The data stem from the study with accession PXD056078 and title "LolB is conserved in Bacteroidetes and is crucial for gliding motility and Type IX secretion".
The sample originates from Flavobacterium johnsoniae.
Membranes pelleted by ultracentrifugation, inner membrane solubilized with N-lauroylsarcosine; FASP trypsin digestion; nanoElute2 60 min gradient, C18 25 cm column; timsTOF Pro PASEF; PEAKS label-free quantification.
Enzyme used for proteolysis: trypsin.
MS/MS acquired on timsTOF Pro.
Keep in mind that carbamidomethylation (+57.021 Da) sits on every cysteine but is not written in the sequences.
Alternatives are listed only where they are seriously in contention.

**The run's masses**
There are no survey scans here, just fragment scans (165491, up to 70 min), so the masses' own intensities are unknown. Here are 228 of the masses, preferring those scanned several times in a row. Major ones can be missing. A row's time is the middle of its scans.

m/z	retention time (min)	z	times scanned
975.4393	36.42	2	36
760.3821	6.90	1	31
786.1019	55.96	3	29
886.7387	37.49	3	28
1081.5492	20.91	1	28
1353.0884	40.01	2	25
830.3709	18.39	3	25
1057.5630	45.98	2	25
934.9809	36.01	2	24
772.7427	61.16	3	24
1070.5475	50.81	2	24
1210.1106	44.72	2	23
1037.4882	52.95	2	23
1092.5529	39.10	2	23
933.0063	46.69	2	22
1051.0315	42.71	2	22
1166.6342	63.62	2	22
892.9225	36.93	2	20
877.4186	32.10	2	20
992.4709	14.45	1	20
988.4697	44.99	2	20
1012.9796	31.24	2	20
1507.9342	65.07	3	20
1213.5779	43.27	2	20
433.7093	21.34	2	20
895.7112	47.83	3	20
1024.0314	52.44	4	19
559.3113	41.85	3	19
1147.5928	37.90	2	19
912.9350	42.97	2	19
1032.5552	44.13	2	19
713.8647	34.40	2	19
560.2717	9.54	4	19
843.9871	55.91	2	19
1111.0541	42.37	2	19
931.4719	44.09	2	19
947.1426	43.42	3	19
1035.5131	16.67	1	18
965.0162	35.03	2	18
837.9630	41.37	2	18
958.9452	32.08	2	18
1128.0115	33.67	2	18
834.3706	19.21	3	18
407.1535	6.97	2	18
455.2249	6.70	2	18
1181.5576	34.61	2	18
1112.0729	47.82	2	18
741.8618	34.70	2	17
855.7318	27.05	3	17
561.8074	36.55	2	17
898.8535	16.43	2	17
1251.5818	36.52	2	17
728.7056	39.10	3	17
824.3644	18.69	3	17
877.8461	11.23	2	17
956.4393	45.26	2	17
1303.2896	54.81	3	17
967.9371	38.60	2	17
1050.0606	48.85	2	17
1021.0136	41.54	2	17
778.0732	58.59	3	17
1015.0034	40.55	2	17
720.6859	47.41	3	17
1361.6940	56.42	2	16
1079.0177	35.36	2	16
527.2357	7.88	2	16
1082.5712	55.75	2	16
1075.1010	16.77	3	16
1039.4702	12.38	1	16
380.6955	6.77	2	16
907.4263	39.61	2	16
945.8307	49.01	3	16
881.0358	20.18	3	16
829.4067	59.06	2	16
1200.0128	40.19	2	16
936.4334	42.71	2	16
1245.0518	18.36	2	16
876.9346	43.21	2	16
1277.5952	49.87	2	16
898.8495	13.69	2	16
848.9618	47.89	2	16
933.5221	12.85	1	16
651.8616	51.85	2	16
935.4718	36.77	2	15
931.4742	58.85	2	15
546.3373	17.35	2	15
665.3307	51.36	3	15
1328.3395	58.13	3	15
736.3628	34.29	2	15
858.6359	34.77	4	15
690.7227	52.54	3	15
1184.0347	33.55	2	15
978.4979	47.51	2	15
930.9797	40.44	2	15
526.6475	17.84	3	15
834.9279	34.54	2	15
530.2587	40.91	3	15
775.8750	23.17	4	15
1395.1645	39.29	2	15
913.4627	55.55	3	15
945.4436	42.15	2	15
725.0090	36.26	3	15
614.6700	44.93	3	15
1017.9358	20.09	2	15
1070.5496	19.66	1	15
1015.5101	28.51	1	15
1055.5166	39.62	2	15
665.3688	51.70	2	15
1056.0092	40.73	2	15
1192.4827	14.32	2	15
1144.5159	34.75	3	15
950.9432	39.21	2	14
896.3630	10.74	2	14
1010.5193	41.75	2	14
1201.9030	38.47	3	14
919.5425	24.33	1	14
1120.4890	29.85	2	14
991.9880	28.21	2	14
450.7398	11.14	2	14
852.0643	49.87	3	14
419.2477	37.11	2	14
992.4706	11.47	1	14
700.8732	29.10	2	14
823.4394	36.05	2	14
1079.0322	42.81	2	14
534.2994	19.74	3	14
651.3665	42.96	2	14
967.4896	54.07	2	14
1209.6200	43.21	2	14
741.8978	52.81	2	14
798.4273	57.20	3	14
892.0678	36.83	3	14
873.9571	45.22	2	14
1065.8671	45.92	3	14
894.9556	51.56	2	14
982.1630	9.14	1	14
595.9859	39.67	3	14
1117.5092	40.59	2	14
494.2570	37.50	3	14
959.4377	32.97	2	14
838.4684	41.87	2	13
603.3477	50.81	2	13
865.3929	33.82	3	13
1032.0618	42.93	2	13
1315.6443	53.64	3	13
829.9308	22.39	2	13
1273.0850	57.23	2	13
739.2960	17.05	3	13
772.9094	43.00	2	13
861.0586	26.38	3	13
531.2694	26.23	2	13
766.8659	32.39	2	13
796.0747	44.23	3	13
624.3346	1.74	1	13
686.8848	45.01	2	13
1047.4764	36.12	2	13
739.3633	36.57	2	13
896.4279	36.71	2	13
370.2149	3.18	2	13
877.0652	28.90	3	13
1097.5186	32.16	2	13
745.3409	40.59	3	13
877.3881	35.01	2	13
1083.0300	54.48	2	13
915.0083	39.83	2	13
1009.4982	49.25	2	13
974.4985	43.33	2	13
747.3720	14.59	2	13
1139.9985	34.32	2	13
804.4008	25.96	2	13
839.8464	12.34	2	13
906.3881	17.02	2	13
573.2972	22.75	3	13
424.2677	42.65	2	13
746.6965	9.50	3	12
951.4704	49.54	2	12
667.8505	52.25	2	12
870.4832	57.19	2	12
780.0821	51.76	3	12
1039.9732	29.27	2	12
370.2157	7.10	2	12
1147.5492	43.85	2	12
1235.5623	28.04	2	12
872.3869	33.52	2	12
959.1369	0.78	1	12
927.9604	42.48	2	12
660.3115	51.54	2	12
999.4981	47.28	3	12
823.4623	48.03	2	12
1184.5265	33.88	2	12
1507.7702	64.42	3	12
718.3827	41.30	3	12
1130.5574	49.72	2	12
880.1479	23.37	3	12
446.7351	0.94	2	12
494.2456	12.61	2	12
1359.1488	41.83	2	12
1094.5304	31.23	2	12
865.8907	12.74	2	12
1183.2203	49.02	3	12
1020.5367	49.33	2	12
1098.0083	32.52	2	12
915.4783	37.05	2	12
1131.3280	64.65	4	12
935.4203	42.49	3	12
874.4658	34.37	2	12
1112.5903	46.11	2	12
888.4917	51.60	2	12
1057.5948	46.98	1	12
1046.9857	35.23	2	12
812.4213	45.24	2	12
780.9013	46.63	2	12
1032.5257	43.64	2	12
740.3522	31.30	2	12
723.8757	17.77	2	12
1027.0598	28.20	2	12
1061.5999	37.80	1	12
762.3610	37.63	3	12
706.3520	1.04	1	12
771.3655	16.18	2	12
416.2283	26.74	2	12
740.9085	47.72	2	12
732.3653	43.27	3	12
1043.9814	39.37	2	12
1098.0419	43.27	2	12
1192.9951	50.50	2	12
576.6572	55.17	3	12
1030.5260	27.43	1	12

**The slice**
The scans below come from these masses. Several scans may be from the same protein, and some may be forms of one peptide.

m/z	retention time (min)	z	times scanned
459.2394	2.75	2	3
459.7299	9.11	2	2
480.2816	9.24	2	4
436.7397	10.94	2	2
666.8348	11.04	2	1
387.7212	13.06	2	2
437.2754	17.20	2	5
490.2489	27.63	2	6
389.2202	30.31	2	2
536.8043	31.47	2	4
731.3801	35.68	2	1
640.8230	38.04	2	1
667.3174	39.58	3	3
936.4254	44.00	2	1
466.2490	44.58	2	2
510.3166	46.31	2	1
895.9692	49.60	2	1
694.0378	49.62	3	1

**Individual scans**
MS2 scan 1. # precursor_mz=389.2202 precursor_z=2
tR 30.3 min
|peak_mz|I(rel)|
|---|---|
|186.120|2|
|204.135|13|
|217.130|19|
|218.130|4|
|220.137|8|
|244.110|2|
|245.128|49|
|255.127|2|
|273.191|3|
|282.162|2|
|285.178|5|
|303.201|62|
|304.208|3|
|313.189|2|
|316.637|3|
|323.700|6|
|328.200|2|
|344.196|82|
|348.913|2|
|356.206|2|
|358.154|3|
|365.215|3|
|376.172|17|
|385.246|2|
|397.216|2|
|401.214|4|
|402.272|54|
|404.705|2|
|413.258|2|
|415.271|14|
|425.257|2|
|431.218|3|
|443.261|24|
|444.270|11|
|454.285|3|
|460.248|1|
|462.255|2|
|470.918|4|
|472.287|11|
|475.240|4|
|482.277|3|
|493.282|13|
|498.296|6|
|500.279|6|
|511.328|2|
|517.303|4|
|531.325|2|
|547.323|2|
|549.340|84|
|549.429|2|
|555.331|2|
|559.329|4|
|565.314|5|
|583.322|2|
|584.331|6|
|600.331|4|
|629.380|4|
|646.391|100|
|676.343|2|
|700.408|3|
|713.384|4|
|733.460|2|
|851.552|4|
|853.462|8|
Peak annotations: 204.135 -> y2 +GK | 303.201 -> y3 +V | 402.272 -> y4 +V | 549.340 -> y5 +F | 646.391 -> y6 +P | 323.700 -> y6(2+) | 376.172 -> b3 +MPF | 475.240 -> b4 +V | 385.246 -> y4-NH3 | 358.154 -> b3-H2O | 245.128 -> int(PF) | 344.196 -> int(PFV)
Candidate: MPFVVGK, high, 99%

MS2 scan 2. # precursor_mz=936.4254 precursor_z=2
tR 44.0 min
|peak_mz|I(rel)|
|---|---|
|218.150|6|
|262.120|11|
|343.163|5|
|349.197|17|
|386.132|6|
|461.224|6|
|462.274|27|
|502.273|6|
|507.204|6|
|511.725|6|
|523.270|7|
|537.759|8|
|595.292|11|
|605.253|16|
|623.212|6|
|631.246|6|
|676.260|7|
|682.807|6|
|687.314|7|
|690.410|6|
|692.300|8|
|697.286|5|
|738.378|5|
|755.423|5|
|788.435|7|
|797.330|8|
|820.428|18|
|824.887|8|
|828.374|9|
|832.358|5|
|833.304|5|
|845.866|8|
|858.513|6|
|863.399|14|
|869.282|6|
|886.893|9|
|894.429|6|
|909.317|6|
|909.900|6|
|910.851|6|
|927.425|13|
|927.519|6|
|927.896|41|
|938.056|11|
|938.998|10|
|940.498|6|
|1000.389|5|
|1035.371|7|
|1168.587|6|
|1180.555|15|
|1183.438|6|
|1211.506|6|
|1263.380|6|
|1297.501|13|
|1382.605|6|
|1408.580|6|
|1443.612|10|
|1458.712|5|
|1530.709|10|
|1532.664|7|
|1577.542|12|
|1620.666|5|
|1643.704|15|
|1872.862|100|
Peak annotations: 218.150 -> y2 +AK | 349.197 -> y3 +M | 462.274 -> y4 +I | 820.428 -> y7 +MNI | 1180.555 -> y10 +DMN | 1382.605 -> y12 +DS | 1643.704 -> y14 +NF | 886.893 -> y15(2+) +E | 343.163 -> b3 +VEN | 605.253 -> b5 +FD | 692.300 -> b6 +S | 1183.438 -> b10 | 1297.501 -> b11 +N | 682.807 -> y12-H2O(2+) | 1035.371 -> b9-NH3 | 927.425 -> precursor-H2O(2+) | 927.896 -> precursor-NH3(2+)
Candidate: VENFDSDMNMNIIMAK, high, 99%

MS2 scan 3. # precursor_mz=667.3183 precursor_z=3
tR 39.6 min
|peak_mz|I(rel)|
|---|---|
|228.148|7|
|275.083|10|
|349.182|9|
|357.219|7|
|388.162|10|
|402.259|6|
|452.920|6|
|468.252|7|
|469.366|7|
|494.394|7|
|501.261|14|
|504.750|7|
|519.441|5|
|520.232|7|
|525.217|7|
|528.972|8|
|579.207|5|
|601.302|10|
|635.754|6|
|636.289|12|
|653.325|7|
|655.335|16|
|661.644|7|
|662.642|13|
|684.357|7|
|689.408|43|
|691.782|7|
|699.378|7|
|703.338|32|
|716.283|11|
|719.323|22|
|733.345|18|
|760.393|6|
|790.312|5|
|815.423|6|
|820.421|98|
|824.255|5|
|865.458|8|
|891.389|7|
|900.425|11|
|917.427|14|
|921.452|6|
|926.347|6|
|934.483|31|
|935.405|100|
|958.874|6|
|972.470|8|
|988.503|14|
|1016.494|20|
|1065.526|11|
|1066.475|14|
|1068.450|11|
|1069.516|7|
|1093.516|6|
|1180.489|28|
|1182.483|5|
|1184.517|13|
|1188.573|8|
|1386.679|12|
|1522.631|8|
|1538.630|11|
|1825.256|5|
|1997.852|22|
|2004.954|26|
Peak annotations: 689.408 -> y6 | 934.483 -> y8 +NM | 1065.526 -> y9 +M | 357.219 -> b3 +KVE | 733.345 -> b6 +NFD | 935.405 -> b8 +SD | 1180.489 -> b10 +MN | 601.302 -> b5-NH3 | 525.217 -> b9-NH3(2+) | 661.644 -> precursor-NH3(3+)
Candidate: KVENFDSDMNMNIIMAK, fairly high, 90%

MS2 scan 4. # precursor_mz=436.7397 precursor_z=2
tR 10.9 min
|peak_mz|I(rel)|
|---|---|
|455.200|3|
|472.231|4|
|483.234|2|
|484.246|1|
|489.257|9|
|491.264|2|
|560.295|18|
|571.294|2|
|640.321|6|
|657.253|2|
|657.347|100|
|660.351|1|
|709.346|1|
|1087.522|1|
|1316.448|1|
Peak annotations: 489.257 -> y3 +WQR | 560.295 -> y4 +A | 657.347 -> y5 +P | 472.231 -> y3-NH3 | 640.321 -> y5-NH3 | 483.234 -> int(PAWQ)
Candidate: SKPAWQR, high, 99%

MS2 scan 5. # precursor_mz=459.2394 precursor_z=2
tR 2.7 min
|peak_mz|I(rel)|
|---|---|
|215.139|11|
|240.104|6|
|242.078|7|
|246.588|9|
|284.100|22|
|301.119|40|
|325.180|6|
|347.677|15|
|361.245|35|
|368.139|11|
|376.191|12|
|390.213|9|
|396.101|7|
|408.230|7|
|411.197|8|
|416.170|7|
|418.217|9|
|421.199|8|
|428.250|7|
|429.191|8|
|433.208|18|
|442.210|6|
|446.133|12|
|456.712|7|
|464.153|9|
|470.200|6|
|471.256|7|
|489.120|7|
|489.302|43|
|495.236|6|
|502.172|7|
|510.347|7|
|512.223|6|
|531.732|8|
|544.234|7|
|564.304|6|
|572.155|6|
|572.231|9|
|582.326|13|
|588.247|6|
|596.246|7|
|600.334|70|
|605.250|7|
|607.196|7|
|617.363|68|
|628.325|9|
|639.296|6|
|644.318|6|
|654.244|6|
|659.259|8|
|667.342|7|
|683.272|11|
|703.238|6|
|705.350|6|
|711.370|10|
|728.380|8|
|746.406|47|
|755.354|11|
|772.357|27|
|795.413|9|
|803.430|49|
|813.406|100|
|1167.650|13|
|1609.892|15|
Peak annotations: 361.245 -> y3 +TIK | 489.302 -> y4 +Q | 617.363 -> y5 +Q | 746.406 -> y6 +E | 803.430 -> y7 +G | 301.119 -> b3 +NGE | 600.334 -> y5-NH3 | 471.256 -> int(QQTI)
Candidate: NGEQQTIK, high, 99%

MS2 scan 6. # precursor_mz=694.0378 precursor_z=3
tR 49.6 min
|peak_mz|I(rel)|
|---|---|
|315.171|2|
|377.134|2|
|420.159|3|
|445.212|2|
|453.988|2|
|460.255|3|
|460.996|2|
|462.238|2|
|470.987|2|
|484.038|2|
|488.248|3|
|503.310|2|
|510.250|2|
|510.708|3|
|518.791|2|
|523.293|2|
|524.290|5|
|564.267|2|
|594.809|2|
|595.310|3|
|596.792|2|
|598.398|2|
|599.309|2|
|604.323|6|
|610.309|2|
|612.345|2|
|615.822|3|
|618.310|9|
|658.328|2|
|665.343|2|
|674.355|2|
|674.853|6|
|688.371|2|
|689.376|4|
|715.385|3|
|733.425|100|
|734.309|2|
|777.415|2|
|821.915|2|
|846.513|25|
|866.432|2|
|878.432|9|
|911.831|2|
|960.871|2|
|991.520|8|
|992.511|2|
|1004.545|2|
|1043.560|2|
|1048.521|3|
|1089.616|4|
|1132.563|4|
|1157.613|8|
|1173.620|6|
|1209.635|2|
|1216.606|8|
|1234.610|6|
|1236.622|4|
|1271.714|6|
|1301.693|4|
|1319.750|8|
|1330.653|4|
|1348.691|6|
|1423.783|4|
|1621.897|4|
Peak annotations: 523.293 -> y5 | 733.425 -> y7 +PL | 846.513 -> y8 +L | 1089.616 -> y10 +GW | 658.328 -> b6 | 878.432 -> b8 +YG | 991.520 -> b9 +I | 1048.521 -> b10 +G | 1234.610 -> b11 +W | 674.355 -> b12(2+) +L | 1216.606 -> b11-H2O | 1330.653 -> b12-NH3 | 665.343 -> b12-H2O(2+) | 688.371 -> precursor-NH3(3+)
Candidate: KIGETEYGIGWLPLGGYVK, fairly high, 90%

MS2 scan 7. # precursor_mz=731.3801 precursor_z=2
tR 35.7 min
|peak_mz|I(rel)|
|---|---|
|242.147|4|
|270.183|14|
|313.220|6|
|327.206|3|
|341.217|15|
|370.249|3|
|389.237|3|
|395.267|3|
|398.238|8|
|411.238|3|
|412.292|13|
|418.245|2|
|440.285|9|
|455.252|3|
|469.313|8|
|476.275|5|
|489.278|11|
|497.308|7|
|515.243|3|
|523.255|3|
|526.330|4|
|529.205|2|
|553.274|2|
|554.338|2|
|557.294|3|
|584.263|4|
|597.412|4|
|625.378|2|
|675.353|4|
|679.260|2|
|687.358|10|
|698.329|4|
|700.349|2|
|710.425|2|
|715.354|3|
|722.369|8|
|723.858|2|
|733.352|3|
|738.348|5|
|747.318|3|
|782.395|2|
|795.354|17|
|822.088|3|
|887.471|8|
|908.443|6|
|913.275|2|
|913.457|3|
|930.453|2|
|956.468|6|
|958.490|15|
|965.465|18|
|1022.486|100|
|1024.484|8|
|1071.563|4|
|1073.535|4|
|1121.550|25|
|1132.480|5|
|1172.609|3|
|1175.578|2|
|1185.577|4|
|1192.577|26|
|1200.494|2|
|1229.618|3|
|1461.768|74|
Peak annotations: 389.237 -> y3 +LEK | 476.275 -> y4 +S | 738.348 -> y6 +M(ox)D | 795.354 -> y7 +G | 908.443 -> y8 +L | 965.465 -> y9 +G | 1022.486 -> y10 +G | 1121.550 -> y11 +V | 1192.577 -> y12 +A | 270.183 -> b3 +LGV | 341.217 -> b4 +A | 440.285 -> b5 +V | 497.308 -> b6 +G | 554.338 -> b7 +G | 1073.535 -> b12 | 958.490 -> y10-CH4SO | 1175.578 -> y12-NH3 | 412.292 -> a5 | 469.313 -> a6 | 722.369 -> precursor-H2O(2+) | 1461.768 -> precursor | 327.206 -> int(GVAV)
Candidate: LGVAVGGLGM(ox)DSLEK, high, 99%

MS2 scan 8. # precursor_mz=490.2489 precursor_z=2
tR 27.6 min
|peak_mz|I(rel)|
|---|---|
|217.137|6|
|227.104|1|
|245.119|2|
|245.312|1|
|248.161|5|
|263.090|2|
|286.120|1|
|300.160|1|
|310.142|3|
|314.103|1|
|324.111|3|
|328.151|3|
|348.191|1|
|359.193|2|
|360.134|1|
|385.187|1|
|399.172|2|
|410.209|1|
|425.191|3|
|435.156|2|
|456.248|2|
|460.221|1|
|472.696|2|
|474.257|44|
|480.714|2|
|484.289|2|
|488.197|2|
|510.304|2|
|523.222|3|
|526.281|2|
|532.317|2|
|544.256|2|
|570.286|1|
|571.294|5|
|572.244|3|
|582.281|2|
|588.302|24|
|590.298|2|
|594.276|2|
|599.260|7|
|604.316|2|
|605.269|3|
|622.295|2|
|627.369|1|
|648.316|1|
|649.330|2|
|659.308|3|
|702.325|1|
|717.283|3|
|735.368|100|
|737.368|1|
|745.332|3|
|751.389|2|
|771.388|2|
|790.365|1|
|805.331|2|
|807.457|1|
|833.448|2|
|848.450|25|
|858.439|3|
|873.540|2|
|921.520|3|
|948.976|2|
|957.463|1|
Peak annotations: 248.161 -> y2 +TK | 474.257 -> y4 +PE | 588.302 -> y5 +N | 735.368 -> y6 +F | 848.450 -> y7 +I | 359.193 -> y3-H2O | 456.248 -> y4-H2O | 570.286 -> y5-H2O | 217.137 -> a2 | 227.104 -> int(PE) | 310.142 -> int(PET-H2O) | 328.151 -> int(PET)
Candidate: MIFNPETK, high, 99%

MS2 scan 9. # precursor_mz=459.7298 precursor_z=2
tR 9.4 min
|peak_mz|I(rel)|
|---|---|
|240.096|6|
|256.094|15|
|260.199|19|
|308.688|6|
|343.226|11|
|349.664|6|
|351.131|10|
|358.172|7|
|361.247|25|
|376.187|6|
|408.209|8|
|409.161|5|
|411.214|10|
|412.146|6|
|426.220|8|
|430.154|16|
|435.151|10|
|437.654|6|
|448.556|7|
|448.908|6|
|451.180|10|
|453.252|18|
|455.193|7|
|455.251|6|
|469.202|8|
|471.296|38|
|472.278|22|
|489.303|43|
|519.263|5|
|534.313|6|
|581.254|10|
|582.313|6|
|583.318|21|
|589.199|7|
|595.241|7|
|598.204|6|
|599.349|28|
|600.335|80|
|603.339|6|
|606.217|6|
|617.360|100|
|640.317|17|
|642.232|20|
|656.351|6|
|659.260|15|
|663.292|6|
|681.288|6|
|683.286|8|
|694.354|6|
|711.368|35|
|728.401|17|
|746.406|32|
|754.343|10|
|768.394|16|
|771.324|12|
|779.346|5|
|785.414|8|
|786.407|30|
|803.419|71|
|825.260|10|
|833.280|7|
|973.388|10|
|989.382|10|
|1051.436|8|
Relative to scan 5, this peptide measures about 0.98 Da heavier. Shared peaks include that scan's y3, y4, y5, y6 and y7.
Peak annotations: 260.199 -> y2 +IK | 361.247 -> y3 +T | 489.303 -> y4 +Q | 617.360 -> y5 +Q | 746.406 -> y6 +E | 803.419 -> y7 +G | 430.154 -> b4 | 659.260 -> b6 +QT | 471.296 -> y4-H2O | 472.278 -> y4-NH3 | 599.349 -> y5-H2O | 600.335 -> y5-NH3 | 728.401 -> y6-H2O | 785.414 -> y7-H2O | 786.407 -> y7-NH3 | 412.146 -> b4-H2O | 642.232 -> b6-NH3 | 754.343 -> b7-H2O | 358.172 -> int(QQT)
Candidate: N(deam)GEQQTIK, high, 99%

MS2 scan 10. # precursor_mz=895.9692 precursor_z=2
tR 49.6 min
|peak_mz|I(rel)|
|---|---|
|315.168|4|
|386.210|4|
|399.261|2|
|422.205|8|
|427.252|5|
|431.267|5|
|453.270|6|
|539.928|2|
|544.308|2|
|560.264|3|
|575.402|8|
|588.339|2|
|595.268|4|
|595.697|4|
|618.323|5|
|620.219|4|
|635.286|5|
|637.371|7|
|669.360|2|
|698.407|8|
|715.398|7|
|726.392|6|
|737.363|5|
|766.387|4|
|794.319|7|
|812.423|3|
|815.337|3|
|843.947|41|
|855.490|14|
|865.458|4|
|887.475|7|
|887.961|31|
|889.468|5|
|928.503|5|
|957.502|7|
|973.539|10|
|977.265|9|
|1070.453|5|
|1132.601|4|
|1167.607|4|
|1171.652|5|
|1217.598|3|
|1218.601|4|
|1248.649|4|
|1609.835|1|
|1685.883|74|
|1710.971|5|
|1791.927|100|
Peak annotations: -
Candidate: no reliable match

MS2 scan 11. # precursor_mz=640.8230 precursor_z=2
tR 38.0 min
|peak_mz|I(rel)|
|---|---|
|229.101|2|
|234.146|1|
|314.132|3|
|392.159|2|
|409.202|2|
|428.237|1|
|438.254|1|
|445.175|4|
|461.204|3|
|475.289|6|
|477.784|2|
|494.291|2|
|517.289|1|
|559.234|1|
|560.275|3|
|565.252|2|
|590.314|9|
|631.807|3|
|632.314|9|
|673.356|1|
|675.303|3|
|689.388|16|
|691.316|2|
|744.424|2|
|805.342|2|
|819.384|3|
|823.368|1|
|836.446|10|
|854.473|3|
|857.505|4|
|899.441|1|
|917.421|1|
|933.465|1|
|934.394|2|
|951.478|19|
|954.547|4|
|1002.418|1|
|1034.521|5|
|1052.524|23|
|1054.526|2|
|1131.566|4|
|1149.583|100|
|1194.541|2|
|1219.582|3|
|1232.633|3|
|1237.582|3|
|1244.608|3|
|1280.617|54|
Peak annotations: 234.146 -> y2 +SK | 475.289 -> y4 +QL | 590.314 -> y5 +D | 689.388 -> y6 +V | 836.446 -> y7 +F | 951.478 -> y8 +D | 1052.524 -> y9 +T | 1149.583 -> y10 +P | 229.101 -> b2 +MP | 445.175 -> b4 +TD | 691.316 -> b6 +FV | 934.394 -> b8 +DQ | 933.465 -> y8-H2O | 1034.521 -> y9-H2O | 1131.566 -> y10-H2O | 631.807 -> precursor-H2O(2+) | 1280.617 -> precursor | 461.204 -> int(PTDF) | 560.275 -> int(PTDFV) | 675.303 -> int(PTDFVD)
Candidate: MPTDFVDQLSK, fairly high, 90%

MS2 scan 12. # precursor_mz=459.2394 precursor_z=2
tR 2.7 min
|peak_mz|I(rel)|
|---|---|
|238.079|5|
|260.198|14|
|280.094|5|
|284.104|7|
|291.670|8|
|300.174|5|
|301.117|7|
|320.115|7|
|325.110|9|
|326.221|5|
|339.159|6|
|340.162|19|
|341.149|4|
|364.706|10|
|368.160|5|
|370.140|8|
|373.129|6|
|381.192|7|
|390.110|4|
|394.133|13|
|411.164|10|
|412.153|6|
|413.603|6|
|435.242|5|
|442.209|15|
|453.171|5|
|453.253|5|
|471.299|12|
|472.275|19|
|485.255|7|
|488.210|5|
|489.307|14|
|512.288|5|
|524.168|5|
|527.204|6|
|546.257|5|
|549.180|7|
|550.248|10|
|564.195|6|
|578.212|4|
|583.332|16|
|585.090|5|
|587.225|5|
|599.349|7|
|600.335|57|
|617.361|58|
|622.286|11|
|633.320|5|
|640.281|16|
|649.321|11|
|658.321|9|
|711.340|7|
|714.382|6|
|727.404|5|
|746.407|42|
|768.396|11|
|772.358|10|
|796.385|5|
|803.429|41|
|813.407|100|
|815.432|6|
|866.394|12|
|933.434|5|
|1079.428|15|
The same precursor as scan 5 and at about the same time. The peaks in common include scan 5's b3, y4, y5, y6 and y7.
Peak annotations: 260.198 -> y2 +IK | 489.307 -> y4 +QT | 617.361 -> y5 +Q | 746.407 -> y6 +E | 803.429 -> y7 +G | 301.117 -> b3 +NGE | 471.299 -> y4-H2O | 472.275 -> y4-NH3 | 599.349 -> y5-H2O | 600.335 -> y5-NH3 | 364.706 -> y6-H2O(2+) | 411.164 -> b4-H2O | 412.153 -> b4-NH3 | 640.281 -> b6-H2O
Candidate: NGEQQTIK, high, 99%

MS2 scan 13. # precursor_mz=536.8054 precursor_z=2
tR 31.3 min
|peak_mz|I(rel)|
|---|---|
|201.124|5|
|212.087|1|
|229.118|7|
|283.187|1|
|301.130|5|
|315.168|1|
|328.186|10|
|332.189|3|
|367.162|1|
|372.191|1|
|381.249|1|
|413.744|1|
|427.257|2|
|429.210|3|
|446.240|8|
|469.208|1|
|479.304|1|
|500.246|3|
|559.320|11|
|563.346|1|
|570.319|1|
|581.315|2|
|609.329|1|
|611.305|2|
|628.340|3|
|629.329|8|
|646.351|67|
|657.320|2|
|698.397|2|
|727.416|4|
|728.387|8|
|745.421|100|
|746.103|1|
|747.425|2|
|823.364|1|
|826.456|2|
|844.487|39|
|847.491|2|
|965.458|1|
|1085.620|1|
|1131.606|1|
Peak annotations: 332.189 -> y3 +GQK | 446.240 -> y4 +N | 559.320 -> y5 +L | 646.351 -> y6 +S | 745.421 -> y7 +V | 844.487 -> y8 +V | 229.118 -> b2 +DL | 328.186 -> b3 +V | 427.257 -> b4 +V | 315.168 -> y3-NH3 | 429.210 -> y4-NH3 | 628.340 -> y6-H2O | 629.329 -> y6-NH3 | 727.416 -> y7-H2O | 728.387 -> y7-NH3 | 413.744 -> y8-H2O(2+) | 201.124 -> a2
Candidate: DLVVSLNGQK, high, 99%

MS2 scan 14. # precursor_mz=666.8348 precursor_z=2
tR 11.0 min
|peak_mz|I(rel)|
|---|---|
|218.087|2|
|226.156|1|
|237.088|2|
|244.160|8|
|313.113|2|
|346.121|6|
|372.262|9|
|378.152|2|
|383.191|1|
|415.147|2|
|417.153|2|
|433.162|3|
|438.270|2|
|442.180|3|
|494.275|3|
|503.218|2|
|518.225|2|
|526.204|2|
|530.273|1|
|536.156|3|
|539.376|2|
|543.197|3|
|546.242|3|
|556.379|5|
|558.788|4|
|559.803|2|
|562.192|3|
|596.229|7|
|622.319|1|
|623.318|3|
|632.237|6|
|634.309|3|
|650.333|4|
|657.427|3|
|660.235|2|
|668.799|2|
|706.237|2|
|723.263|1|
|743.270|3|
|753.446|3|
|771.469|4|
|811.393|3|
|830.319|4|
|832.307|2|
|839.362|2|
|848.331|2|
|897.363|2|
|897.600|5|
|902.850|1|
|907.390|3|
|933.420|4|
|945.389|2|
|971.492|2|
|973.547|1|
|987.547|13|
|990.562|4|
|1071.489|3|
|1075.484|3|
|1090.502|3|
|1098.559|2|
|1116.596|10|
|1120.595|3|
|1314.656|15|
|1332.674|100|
Peak annotations: 372.262 -> y3 +KPK | 556.379 -> y5 +AL | 657.427 -> y6 +T | 771.469 -> y7 +N | 987.547 -> y9 +SE | 494.275 -> y9(2+) | 1116.596 -> y10 +E | 558.788 -> y10(2+) | 623.318 -> y11(2+) +E | 346.121 -> b3 +SEE | 433.162 -> b4 +S | 562.192 -> b5 +E | 848.331 -> b8 +NTA | 226.156 -> y2-H2O | 1098.559 -> y10-H2O | 415.147 -> b4-H2O | 830.319 -> b8-H2O | 1071.489 -> b10-H2O
Candidate: SEESENTALKPK, high, 99%

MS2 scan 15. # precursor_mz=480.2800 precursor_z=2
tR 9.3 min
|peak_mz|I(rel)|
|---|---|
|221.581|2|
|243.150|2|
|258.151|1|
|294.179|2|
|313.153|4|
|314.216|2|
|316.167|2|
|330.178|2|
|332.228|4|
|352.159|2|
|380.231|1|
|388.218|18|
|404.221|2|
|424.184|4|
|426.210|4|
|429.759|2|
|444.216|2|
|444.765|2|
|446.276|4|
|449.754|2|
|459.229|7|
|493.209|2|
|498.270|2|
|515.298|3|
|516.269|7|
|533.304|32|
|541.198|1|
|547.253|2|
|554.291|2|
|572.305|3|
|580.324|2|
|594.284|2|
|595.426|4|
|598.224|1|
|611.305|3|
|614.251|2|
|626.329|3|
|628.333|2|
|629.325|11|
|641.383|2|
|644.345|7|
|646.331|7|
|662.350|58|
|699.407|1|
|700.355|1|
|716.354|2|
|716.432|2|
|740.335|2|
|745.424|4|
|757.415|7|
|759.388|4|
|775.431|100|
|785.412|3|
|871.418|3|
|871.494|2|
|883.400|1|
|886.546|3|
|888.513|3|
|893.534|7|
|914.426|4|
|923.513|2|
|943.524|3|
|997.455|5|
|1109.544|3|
Peak annotations: 332.228 -> y3 +KGK | 446.276 -> y4 +N | 533.304 -> y5 +S | 662.350 -> y6 +E | 775.431 -> y7 +L | 388.218 -> y7(2+) | 888.513 -> y8 +I | 444.765 -> y8(2+) | 628.333 -> b6 | 314.216 -> y3-H2O | 515.298 -> y5-H2O | 516.269 -> y5-NH3 | 258.151 -> y5-H2O(2+) | 644.345 -> y6-H2O | 757.415 -> y7-H2O | 871.494 -> y8-NH3 | 611.305 -> b6-NH3 | 330.178 -> int(SNK)
Candidate: AILESNKGK, high, 99%

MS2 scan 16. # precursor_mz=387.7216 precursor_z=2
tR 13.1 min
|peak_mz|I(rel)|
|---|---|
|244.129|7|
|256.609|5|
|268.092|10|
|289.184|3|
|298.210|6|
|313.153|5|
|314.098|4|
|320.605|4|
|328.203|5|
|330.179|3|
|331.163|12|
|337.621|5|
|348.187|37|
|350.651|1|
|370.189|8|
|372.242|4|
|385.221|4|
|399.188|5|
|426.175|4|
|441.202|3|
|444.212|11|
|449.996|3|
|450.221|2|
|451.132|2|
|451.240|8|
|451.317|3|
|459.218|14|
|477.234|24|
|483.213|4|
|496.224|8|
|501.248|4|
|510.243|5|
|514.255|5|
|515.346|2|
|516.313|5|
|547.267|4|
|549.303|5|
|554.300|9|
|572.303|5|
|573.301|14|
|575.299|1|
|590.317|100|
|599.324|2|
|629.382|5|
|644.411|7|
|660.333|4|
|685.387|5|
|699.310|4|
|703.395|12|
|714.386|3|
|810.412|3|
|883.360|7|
Relative to scan 15, this peptide measures about 185.12 Da lighter. Shifted by that mass: scan 15's y5 to 348.187 (y3 here), y6 to 477.234 (y4 here), y7 to 590.317 (y5 here), y8 to 703.395 (y6 here).
Peak annotations: 348.187 -> y3 +SNK | 477.234 -> y4 +E | 590.317 -> y5 +L | 703.395 -> y6 +I | 298.210 -> b3 +AIL | 244.129 -> y2-NH3 | 330.179 -> y3-H2O | 331.163 -> y3-NH3 | 459.218 -> y4-H2O | 572.303 -> y5-H2O | 685.387 -> y6-H2O
Candidate: AILESNK, medium, 80% or something else, very low, 20%

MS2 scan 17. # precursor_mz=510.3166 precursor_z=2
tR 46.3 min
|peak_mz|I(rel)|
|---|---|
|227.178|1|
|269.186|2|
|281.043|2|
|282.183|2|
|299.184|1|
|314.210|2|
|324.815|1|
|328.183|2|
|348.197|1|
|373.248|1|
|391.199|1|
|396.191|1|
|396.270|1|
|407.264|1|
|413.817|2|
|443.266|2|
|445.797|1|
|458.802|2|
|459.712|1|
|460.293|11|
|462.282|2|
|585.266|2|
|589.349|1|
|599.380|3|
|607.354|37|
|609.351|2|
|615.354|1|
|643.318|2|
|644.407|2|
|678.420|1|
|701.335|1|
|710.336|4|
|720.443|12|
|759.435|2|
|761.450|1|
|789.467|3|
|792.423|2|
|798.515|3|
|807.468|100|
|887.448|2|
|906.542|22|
Peak annotations: 460.293 -> y4 | 607.354 -> y5 +F | 720.443 -> y6 +L | 807.468 -> y7 +S | 906.542 -> y8 +V | 443.266 -> y4-NH3 | 589.349 -> y5-H2O | 789.467 -> y7-H2O | 282.183 -> b3-H2O
Candidate: IVSLFSVVR, high, 99%

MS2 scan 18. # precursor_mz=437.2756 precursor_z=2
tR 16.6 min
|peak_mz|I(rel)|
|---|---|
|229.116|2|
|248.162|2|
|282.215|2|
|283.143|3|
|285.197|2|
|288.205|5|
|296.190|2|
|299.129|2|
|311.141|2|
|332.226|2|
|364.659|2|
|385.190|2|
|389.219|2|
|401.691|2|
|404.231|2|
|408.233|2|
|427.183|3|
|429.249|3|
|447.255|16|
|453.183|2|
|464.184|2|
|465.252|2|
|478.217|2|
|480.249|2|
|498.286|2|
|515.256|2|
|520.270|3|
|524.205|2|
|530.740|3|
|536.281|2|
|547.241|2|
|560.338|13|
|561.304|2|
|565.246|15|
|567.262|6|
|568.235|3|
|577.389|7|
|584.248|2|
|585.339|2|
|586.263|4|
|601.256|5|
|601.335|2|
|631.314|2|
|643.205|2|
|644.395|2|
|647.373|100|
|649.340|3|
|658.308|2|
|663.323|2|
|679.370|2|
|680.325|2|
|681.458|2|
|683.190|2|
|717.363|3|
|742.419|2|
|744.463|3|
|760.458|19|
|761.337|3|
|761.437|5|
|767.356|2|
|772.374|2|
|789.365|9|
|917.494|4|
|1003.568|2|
Peak annotations: 332.226 -> y3 +GKK | 447.255 -> y4 +D | 560.338 -> y5 +I | 647.373 -> y6 +S | 760.458 -> y7 +I | 429.249 -> y4-H2O | 229.116 -> int(ID)
Candidate: IISIDGKK, high, 98%

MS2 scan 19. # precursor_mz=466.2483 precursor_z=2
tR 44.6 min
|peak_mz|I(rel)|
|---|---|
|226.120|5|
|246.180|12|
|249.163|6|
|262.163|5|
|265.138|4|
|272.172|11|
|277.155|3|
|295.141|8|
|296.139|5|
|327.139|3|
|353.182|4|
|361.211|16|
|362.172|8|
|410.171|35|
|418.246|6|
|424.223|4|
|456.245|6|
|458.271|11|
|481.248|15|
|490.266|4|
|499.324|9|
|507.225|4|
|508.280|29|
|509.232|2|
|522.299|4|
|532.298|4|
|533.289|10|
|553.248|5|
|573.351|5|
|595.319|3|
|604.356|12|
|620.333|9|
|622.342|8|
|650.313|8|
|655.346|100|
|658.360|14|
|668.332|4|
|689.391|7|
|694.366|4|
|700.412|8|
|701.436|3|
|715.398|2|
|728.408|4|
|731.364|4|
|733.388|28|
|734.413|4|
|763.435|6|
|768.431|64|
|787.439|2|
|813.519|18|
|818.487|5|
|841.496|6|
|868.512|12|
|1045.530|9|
Peak annotations: 246.180 -> y2 +VK | 361.211 -> y3 +D | 508.280 -> y4 +F | 655.346 -> y5 +F | 768.431 -> y6 +L | 277.155 -> b2 +YL | 424.223 -> b3 +F | 490.266 -> y4-H2O | 249.163 -> a2 | 362.172 -> int(FDV) | 410.171 -> int(FFD)
Candidate: YLFFDVK, high, 99%

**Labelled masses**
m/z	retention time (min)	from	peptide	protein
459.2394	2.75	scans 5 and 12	NGEQQTIK	Zinc metalloprotease (A5FKS9)
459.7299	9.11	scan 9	N(deam)GEQQTIK	Zinc metalloprotease (A5FKS9)
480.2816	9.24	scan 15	AILESNKGK	Zinc metalloprotease (A5FKS9)
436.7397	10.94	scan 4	SKPAWQR	Zinc metalloprotease (A5FKS9)
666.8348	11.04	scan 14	SEESENTALKPK	Zinc metalloprotease (A5FKS9)
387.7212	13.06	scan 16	AILESNK (uncertain)	Zinc metalloprotease (A5FKS9), if the peptide is right
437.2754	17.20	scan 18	IISIDGKK	Zinc metalloprotease (A5FKS9)
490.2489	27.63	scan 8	MIFNPETK	Zinc metalloprotease (A5FKS9)
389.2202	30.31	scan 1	MPFVVGK	Zinc metalloprotease (A5FKS9)
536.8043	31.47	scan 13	DLVVSLNGQK	Zinc metalloprotease (A5FKS9)
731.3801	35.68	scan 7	LGVAVGGLGM(ox)DSLEK	Zinc metalloprotease (A5FKS9)
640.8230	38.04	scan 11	MPTDFVDQLSK	Zinc metalloprotease (A5FKS9)
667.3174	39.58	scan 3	KVENFDSDMNMNIIMAK	Zinc metalloprotease (A5FKS9)
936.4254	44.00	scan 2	VENFDSDMNMNIIMAK	Zinc metalloprotease (A5FKS9)
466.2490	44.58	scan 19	YLFFDVK	Zinc metalloprotease (A5FKS9)
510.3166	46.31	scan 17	IVSLFSVVR	4-hydroxybenzoate polyprenyltransferase (A0A1M6QNU4)
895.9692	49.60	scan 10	unknown	-
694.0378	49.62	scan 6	KIGETEYGIGWLPLGGYVK	Zinc metalloprotease (A5FKS9)

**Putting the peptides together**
- Scans 1, 2, 3, 4, 5, 6, 7, 8, 9, 11, 12, 13, 14, 15, 18 and 19: 14 peptides of Zinc metalloprotease (Fjoh_1159, A5FKS9). These scans cover residues 40-46, 53-71, 96-102, 160-183, 190-208, 219-225, 227-248, 257-265, 290-304 and 341-348 of its 447 residues. Scan 16 may belong here too.